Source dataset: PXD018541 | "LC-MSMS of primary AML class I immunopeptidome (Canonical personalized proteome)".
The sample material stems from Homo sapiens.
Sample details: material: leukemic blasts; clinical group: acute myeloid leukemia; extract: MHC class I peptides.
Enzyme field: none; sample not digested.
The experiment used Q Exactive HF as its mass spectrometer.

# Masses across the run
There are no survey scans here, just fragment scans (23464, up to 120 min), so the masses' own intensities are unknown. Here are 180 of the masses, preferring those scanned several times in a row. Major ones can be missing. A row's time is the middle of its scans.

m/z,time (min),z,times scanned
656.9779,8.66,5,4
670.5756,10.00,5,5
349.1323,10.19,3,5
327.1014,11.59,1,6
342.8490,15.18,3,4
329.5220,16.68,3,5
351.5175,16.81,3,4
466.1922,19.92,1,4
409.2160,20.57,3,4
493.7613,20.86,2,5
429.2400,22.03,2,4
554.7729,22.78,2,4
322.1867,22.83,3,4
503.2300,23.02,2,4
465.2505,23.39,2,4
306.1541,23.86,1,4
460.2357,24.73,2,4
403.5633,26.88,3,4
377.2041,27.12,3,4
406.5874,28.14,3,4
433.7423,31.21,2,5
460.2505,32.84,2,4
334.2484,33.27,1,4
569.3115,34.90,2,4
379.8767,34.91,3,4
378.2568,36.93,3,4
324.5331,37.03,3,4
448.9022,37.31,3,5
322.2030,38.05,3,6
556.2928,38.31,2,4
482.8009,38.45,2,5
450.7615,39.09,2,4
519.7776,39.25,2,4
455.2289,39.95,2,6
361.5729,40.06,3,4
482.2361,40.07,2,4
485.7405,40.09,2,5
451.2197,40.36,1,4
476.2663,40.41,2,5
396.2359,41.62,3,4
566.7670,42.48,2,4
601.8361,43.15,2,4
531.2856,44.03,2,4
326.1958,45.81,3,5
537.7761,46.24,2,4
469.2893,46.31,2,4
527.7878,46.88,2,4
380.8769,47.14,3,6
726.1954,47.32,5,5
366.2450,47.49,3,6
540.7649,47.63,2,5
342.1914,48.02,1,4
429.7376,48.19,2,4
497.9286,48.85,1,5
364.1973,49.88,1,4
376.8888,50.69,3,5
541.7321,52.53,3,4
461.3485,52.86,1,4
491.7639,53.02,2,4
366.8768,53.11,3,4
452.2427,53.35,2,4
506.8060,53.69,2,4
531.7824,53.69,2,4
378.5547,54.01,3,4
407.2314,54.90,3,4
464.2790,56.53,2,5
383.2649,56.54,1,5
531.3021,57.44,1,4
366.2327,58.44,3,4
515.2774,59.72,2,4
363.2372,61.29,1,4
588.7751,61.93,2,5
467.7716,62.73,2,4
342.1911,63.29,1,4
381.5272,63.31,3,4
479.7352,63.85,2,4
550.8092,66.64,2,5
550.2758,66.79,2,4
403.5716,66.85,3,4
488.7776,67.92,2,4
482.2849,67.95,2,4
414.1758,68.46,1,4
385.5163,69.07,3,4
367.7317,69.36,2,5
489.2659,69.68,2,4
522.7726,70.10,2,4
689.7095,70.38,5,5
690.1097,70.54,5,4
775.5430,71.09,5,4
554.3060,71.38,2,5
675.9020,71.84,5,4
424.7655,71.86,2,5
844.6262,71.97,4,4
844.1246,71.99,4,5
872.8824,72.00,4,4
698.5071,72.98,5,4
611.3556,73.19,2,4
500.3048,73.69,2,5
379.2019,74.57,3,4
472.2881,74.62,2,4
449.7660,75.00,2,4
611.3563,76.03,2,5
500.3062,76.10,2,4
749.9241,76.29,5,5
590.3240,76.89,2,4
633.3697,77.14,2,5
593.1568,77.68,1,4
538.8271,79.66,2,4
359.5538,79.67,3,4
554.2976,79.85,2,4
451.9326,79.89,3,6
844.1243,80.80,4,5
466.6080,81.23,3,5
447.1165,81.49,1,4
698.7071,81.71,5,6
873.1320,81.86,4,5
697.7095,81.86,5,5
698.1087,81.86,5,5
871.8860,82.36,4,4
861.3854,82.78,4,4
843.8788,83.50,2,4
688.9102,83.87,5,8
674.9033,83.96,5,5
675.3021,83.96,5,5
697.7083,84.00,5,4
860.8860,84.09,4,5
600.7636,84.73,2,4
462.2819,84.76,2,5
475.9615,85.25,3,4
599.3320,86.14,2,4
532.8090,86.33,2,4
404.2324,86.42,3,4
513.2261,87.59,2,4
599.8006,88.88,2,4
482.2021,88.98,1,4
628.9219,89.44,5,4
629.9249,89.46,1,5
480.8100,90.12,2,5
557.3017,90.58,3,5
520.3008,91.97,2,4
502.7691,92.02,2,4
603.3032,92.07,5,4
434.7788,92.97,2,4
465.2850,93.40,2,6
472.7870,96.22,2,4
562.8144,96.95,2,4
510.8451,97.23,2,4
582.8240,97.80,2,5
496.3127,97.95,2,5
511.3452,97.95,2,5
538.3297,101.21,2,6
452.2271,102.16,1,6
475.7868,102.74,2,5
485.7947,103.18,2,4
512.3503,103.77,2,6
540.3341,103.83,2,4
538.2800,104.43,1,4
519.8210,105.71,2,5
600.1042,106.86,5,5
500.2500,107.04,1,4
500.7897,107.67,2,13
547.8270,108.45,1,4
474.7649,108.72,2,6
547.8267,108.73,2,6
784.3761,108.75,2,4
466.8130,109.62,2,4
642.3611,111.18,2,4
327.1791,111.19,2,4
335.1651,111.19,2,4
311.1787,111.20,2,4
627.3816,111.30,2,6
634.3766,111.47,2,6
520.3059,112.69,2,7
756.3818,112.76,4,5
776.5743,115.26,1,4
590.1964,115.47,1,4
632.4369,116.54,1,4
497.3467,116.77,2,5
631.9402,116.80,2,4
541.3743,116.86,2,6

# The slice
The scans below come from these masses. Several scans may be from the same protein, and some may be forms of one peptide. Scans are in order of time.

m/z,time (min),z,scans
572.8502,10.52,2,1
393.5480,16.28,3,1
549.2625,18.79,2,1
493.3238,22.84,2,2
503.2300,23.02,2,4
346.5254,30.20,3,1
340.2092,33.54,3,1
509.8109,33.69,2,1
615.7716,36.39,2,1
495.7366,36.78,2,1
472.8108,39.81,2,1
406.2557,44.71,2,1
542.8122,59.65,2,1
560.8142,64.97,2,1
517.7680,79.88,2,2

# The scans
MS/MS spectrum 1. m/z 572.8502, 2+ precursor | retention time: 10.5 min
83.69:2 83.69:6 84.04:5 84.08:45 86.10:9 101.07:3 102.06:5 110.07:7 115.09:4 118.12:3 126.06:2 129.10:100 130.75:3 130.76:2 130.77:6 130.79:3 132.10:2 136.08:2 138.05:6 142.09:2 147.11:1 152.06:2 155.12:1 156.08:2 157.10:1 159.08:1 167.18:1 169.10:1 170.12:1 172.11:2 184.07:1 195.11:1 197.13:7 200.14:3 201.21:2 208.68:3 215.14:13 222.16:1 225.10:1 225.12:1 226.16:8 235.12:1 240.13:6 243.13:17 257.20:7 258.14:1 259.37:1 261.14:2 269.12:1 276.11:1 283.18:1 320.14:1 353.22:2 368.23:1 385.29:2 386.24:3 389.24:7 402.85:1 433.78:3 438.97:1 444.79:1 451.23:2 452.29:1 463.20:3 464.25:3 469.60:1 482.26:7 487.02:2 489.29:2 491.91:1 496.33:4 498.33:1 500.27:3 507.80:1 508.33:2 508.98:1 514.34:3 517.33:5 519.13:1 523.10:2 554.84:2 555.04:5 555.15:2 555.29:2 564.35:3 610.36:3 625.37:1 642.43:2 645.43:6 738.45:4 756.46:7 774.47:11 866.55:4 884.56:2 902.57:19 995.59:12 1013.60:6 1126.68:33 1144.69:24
Peak assignments: Imm-E-18 (84.04), Imm-K-17 (84.08), Imm-L/I (86.10), a1 (102.06), y1 (132.10), a2 (215.14), b2-18 (225.12), b2 (243.13), y2 (261.14), b3-18 (353.22), int. KEK-18 (368.23), int. KKK (385.29), int. KEK (386.24), y3 (389.24), b7-18^2 (433.78), b4-18 (482.26), b4 (500.27), y8^2 (508.33), int. KEKK (514.34), y4 (517.33), b5-18 (610.36), y5 (645.43), b6-18 (738.45), b6 (756.46), y6 (774.47), b7-18 (866.55), b7 (884.56), y7 (902.57), b8-18 (995.59), b8 (1013.60), parent (1144.69)
Suggested sequence: ELKEKKKEL
Certainty: high

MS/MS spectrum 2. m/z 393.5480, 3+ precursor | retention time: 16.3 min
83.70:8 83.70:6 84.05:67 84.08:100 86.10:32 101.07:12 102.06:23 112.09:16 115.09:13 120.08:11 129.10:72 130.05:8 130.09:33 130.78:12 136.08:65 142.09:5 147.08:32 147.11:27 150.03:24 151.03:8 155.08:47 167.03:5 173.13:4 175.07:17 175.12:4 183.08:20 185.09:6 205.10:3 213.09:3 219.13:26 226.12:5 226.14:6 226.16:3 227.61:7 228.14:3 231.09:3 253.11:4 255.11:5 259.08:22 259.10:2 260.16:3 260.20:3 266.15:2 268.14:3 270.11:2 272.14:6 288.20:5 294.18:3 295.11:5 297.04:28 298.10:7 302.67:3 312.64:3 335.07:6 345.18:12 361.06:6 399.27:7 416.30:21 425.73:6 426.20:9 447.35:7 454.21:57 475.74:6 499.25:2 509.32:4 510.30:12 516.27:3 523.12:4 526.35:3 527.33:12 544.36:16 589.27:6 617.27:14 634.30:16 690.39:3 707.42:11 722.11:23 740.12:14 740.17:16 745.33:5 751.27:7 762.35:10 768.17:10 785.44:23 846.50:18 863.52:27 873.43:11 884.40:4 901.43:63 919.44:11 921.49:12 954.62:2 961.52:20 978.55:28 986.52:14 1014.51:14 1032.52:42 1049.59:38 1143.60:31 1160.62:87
Peak assignments: Imm-E-18 (84.05), Imm-K-17 (84.08), Imm-L/I (86.10), Imm-Q (101.07), a1 (102.06), Imm-R-17 (112.09), y1-18 (129.10), y1-17 (130.09), Imm-Y (136.08), y1 (147.11), b2-18 (183.08), b4-18^2 (227.61), y2 (260.20), b3-18 (298.10), y3-17 (399.27), y3 (416.30), b4-18 (454.21), y4-18 (526.35), y4-17 (527.33), y4 (544.36), b5-18 (617.27), y5-17 (690.39), y5 (707.42), b6-18 (745.33), y6-17 (846.50), y6 (863.52), b7-18 (901.43), b7 (919.44), y7-17 (961.52), y7 (978.55), b8-18 (1014.51), b8 (1032.52), y8 (1049.59)
Suggested sequence: EADRYQRLK
Certainty: high

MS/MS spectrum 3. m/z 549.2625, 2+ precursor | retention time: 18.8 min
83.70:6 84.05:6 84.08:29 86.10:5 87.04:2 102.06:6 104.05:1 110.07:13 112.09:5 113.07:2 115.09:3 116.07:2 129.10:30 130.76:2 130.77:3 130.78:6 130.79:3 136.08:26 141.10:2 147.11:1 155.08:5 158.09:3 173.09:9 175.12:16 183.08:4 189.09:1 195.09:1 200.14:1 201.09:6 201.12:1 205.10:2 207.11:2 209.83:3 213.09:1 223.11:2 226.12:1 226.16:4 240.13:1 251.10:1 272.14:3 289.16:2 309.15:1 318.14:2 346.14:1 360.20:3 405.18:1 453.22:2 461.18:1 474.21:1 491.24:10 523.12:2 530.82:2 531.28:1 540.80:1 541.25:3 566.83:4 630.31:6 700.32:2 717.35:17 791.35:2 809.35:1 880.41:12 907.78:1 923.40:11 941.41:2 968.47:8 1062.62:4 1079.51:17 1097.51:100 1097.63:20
Peak assignments: Imm-E-18 (84.05), a1 (102.06), Imm-M (104.05), Imm-R-17 (112.09), Imm-Y (136.08), y1-17 (158.09), a2 (173.09), y1 (175.12), b2-18 (183.08), b2 (201.09), y2-17 (272.14), y2 (289.16), b3-18 (346.14), y3 (360.20), y4-17 (474.21), y4 (491.24), y5-17 (630.31), y6-17 (717.35), b7-18 (791.35), b7 (809.35), y7-17 (880.41), b8 (923.40), y8 (968.47), parent (1097.51)
Suggested sequence: EAYSRMANR
Certainty: high

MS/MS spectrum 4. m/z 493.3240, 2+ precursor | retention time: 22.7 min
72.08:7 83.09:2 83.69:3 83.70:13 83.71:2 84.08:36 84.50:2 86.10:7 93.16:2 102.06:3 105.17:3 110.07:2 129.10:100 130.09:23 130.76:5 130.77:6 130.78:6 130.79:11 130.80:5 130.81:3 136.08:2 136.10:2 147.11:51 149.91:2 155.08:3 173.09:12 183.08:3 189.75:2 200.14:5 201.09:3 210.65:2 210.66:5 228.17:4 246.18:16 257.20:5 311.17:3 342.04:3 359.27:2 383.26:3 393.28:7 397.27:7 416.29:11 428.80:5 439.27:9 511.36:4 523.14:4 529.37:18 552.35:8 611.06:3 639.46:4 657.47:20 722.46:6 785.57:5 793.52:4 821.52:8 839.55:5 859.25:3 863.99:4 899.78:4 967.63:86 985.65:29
Peak assignments: Imm-V (72.08), Imm-K-17 (84.08), Imm-L/I (86.10), a1 (102.06), y1-18 (129.10), y1-17 (130.09), y1 (147.11), a2 (173.09), b2-18 (183.08), b2 (201.09), y2-18 (228.17), y2 (246.18), b3-18 (311.17), y3 (359.27), int. IGLV (383.26), y7^2 (393.28), y4 (416.29), y8^2 (428.80), b4-18 (439.27), y5 (529.37), b5-18 (552.35), y6 (657.47), b7-18 (722.46), y7 (785.57), b8-18 (821.52)
Suggested sequence: EAKKIGLVK
Certainty: high

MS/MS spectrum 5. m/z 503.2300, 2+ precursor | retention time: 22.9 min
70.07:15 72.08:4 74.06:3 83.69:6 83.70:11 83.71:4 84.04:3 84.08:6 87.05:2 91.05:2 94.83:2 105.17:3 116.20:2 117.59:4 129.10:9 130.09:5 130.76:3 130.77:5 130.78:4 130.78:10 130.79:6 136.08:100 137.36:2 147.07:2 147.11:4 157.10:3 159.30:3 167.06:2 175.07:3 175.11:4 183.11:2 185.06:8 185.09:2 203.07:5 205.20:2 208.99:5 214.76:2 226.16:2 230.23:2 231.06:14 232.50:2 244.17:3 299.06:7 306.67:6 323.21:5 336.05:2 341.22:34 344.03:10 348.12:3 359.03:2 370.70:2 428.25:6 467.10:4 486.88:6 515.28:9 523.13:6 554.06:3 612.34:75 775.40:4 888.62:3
Peak assignments: Imm-P (70.07), Imm-K-17 (84.08), y1-18 (129.10), y1-17 (130.09), Imm-Y (136.08), y1 (147.11), int. PS-28 (157.10), int. SS (175.07), int. PS (185.09), a2 (203.07), y2-18 (226.16), b2 (231.06), y2 (244.17), y6^2 (306.67), y3-18 (323.21), y3 (341.22), y4 (428.25), y5 (515.28), y6 (612.34), y7 (775.40)
Suggested sequence: DDYPSSPPK
Certainty: high

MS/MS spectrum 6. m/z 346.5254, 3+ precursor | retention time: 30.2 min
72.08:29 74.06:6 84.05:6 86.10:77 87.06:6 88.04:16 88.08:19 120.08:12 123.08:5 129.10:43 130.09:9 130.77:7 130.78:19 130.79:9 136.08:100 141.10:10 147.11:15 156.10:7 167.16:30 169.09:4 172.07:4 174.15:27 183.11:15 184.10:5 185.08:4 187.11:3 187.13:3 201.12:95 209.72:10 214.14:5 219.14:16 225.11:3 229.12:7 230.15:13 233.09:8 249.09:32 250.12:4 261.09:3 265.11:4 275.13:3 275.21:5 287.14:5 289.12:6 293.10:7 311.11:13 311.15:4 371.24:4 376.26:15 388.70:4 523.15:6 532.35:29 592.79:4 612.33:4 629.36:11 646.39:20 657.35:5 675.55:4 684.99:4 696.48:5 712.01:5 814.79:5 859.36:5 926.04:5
Peak assignments: Imm-V (72.08), y1^2 (74.06), Imm-L/I (86.10), Imm-N (87.06), a1 (88.04), y1-18 (129.10), y1-17 (130.09), Imm-Y (136.08), y1 (147.11), int. NG (172.07), a2 (201.12), b2 (229.12), int. TK (230.15), y2 (275.21), y3 (376.26), y5 (532.35), y6-17 (629.36), y6 (646.39)
Suggested sequence: DLYNGVTKK
Certainty: fairly high

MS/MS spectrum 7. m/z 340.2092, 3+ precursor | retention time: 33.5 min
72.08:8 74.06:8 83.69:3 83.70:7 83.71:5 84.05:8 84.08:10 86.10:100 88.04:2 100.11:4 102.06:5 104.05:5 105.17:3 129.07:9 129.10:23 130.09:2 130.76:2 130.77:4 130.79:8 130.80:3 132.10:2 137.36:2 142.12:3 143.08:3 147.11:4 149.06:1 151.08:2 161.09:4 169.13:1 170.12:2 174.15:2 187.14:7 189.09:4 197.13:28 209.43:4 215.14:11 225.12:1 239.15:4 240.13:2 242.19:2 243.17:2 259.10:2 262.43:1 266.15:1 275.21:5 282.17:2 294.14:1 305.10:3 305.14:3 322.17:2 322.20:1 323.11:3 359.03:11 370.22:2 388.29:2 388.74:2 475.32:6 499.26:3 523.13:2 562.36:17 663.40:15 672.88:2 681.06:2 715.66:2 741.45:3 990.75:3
Peak assignments: y1^2 (74.06), Imm-E-18 (84.05), Imm-K-17 (84.08), Imm-L/I (86.10), a1 (102.06), y1-18 (129.10), y1-17 (130.09), y1 (147.11), int. TS-28 (161.09), int. TS (189.09), a2 (215.14), b2-18 (225.12), int. IK (242.19), y2 (275.21), y3 (388.29), y4 (475.32), y5 (562.36), y6 (663.40)
Suggested sequence: EIITSSIKK
Certainty: high

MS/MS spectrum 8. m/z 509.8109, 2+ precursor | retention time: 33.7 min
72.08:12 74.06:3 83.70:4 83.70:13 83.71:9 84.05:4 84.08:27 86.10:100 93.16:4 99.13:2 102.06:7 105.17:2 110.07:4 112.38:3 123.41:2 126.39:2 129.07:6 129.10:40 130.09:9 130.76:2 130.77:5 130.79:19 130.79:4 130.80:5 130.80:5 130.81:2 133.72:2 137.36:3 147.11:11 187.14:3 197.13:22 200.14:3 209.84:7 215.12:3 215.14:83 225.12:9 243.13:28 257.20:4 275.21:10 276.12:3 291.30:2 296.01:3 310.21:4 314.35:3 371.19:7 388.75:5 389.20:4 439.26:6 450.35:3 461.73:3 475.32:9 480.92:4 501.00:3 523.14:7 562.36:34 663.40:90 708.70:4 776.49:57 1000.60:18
The same neutral mass as scan 7, at another charge and at about the same time. Recurring here: scan 7's y1, y2, y4, y5 and y6.
Peak assignments: Imm-T (74.06), Imm-E-18 (84.05), Imm-K-17 (84.08), Imm-L/I (86.10), a1 (102.06), y1-18 (129.10), y1-17 (130.09), y1 (147.11), a2 (215.14), b2-18 (225.12), b2 (243.13), y2-18 (257.20), y2 (275.21), int. TSS (276.12), y7^2 (388.75), int. ITSS (389.20), b4-18 (439.26), y4 (475.32), y5 (562.36), y6 (663.40), y7 (776.49)
Suggested sequence: EIITSSIKK
Certainty: high

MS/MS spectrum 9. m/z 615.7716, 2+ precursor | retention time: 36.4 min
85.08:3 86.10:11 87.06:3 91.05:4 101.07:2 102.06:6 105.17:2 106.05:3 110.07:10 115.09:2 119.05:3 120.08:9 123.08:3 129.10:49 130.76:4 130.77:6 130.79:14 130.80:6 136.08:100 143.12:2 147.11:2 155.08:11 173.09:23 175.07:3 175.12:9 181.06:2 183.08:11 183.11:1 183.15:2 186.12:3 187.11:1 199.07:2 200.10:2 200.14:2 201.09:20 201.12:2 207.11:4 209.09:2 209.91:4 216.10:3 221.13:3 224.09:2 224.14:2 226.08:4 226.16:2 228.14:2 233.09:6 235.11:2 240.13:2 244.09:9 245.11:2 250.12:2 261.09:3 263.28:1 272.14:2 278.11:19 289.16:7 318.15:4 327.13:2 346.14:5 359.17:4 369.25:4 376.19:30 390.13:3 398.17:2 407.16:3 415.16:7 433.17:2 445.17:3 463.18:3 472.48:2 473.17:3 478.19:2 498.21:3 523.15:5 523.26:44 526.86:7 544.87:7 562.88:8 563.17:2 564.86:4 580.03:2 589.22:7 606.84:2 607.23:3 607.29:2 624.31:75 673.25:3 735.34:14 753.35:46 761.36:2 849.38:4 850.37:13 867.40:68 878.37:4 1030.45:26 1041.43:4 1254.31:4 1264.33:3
Peak assignments: Imm-N (87.06), a1 (102.06), Imm-F (120.08), Imm-Y (136.08), a2 (173.09), y1 (175.12), b2-18 (183.08), b2 (201.09), int. AY-28 (207.11), int. NE-28 (216.10), int. NE-18 (226.08), int. AY (235.11), int. NE (244.09), int. YN-28 (250.12), y2-17 (272.14), int. YN (278.11), y2 (289.16), b3-18 (346.14), y3-17 (359.17), y3 (376.19), int. YNE (407.16), b4 (478.19), y4 (523.26), b5-18 (589.22), b5 (607.23), y5-17 (607.29), y5 (624.31), y6-18 (735.34), y6 (753.35), y7-18 (849.38), y7-17 (850.37), y7 (867.40), y8 (1030.45)
Suggested sequence: EAYNETFSNR
Certainty: high

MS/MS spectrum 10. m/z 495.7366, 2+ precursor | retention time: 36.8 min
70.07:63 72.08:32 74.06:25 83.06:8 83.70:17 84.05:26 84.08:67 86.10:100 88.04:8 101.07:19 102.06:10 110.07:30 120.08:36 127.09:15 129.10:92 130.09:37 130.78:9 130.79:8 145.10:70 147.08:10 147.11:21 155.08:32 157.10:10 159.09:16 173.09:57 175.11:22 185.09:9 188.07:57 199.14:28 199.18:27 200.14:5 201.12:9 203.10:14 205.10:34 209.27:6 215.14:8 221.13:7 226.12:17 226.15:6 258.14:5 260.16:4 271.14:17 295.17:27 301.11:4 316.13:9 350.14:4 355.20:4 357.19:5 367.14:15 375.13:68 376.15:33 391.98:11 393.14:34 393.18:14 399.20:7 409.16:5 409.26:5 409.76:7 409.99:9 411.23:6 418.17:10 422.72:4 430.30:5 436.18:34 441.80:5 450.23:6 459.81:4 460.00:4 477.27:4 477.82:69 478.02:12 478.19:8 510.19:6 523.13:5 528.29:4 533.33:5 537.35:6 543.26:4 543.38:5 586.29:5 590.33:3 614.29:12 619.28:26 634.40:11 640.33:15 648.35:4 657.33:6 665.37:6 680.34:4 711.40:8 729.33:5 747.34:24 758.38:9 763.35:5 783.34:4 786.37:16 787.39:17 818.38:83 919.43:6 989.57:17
Peak assignments: Imm-T (74.06), Imm-E-18 (84.05), Imm-Q (101.07), Imm-E (102.06), a2 (145.10), b2-18 (155.08), Imm-W (159.09), b2 (173.09), y1 (205.10), b3-18 (226.12), y2-18 (316.13), b5 (528.29), int. QREE (543.26), y4 (619.28), b6 (657.33), y5-18 (729.33), y5 (747.34), a7 (758.38), b7 (786.37), y6 (818.38), y7 (919.43)
Suggested sequence: ATAQREEW
Certainty: high

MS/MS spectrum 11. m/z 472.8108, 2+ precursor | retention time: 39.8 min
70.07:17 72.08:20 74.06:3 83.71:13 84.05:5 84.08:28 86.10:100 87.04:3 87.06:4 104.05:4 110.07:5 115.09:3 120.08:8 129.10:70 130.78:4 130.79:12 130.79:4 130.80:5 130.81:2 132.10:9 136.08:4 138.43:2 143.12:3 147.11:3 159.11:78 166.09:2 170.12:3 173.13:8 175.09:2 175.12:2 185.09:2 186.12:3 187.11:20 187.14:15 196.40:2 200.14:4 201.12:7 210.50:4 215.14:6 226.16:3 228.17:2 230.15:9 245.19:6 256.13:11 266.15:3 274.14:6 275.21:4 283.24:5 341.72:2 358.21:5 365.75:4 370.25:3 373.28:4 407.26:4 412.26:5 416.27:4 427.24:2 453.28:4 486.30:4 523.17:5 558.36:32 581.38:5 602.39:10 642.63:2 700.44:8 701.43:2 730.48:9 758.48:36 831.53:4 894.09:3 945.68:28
Peak assignments: Imm-T (74.06), Imm-K-17 (84.08), Imm-L/I (86.10), y1 (132.10), a2 (187.14), b2 (215.14), y2 (245.19), b7-18^2 (341.72), int. KTGA (358.21), y7^2 (365.75), int. GAKL (370.25), y3 (373.28), b8^2 (407.26), y8^2 (416.27), y6 (602.39), b7 (700.44), y7 (730.48), y8 (831.53)
Suggested sequence: ITKTGAKLL
Certainty: fairly high

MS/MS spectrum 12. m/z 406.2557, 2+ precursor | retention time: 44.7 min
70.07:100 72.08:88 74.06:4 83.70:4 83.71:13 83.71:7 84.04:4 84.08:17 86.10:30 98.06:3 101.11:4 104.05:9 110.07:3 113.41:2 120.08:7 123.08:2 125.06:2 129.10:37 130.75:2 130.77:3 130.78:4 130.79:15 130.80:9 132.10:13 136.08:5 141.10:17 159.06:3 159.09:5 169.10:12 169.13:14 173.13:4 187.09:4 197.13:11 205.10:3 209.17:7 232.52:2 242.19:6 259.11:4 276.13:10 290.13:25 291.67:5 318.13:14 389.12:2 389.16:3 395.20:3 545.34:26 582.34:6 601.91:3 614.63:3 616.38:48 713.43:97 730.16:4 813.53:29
Peak assignments: no assignments
Suggested sequence: unassigned

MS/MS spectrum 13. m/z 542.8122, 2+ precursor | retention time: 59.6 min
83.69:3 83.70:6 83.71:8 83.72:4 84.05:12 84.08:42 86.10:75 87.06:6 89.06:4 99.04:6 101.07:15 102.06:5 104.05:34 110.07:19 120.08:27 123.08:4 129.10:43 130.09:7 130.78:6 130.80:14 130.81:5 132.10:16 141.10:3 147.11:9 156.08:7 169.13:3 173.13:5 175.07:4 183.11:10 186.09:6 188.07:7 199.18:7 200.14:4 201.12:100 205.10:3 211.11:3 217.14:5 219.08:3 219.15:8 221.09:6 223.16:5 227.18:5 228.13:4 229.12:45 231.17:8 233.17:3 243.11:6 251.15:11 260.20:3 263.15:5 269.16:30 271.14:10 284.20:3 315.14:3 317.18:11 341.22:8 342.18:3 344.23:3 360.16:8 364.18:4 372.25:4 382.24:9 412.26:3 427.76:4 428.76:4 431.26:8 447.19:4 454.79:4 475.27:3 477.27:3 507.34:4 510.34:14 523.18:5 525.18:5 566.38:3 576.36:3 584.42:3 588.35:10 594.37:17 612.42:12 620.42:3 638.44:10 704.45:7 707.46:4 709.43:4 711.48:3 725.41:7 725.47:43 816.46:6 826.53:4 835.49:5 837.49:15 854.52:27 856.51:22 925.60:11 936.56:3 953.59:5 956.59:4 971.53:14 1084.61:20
Peak assignments: Imm-K-17 (84.08), Imm-L/I (86.10), Imm-M (104.05), Imm-H (110.07), y1 (132.10), a2 (201.12), b2-18 (211.11), int. MS (219.08), b2 (229.12), y2-18 (251.15), y2 (269.16), int. SKK (344.23), b3 (360.16), y3 (382.24), y7^2 (428.76), b4 (447.19), int. MSKK (475.27), b8^2 (477.27), int. KKIH (507.34), y4 (510.34), y5 (638.44), y6-18 (707.46), y6 (725.47), b7 (816.46), y7 (856.51)
Suggested sequence: DLMSKKIHL
Certainty: high

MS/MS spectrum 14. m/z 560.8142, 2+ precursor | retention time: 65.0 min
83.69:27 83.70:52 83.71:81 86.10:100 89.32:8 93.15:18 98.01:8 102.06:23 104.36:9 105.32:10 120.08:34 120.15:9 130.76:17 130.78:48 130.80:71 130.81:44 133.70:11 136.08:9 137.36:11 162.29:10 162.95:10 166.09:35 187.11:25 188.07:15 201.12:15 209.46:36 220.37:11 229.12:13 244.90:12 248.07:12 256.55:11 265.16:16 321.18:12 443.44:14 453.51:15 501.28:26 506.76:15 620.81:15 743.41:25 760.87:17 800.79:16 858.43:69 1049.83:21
Peak assignments: no assignments
Suggested sequence: no peptide assigned

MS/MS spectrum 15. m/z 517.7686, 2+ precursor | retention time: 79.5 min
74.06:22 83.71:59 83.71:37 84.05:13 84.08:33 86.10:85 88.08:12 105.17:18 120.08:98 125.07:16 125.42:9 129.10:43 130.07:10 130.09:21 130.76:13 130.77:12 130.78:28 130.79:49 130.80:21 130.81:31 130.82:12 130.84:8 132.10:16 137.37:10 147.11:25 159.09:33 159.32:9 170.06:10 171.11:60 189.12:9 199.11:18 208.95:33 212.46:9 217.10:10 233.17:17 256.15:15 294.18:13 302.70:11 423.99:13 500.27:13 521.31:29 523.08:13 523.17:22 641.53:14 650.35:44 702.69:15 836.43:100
Peak assignments: a1 (74.06), Imm-E-18 (84.05), Imm-K-17 (84.08), Imm-L/I (86.10), Imm-F (120.08), y1-18 (129.10), y1-17 (130.09), y1 (147.11), Imm-W (159.09), a2 (171.11), b2 (199.11), y2 (294.18), y5 (521.31), y6 (650.35), y7 (836.43)
Suggested sequence: TPWEGGLFK
Certainty: fairly high

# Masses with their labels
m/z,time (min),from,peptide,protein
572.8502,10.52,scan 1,ELKEKKKEL,SMC1A
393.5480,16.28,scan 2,EADRYQRLK,SMC1A
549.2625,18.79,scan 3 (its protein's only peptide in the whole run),EAYSRMANR,ANXA7 (rests on one peptide)
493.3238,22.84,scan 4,EAKKIGLVK,RBM25
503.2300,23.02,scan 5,DDYPSSPPK,UBE2I
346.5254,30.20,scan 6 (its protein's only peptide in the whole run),DLYNGVTKK,DNAJA4 (rests on one peptide)
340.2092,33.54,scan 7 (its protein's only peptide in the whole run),EIITSSIKK,BRK1 (rests on one peptide)
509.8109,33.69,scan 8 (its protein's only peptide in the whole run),EIITSSIKK,BRK1 (rests on one peptide)
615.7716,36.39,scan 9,EAYNETFSNR,SEC14L1
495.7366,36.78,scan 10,ATAQREEW,HNRNPD
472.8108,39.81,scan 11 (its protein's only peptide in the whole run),ITKTGAKLL,PSMB10 (rests on one peptide)
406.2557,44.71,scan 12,not assigned,-
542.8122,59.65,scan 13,DLMSKKIHL,LARS1
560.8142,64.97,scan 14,not assigned,-
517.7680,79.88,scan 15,TPWEGGLFK,UBE2I

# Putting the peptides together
- Scans 1 and 2: 2 peptides of Structural maintenance of chromosomes protein 1A (SMC1A, Q14683). These scans cover residues 205-213 and 262-270 of its 1233 residues.
- Scans 5 and 15: 2 peptides of SUMO-conjugating enzyme UBC9 (UBE2I, P63279). These scans cover residues 51-59 and 66-74 of its 158 residues.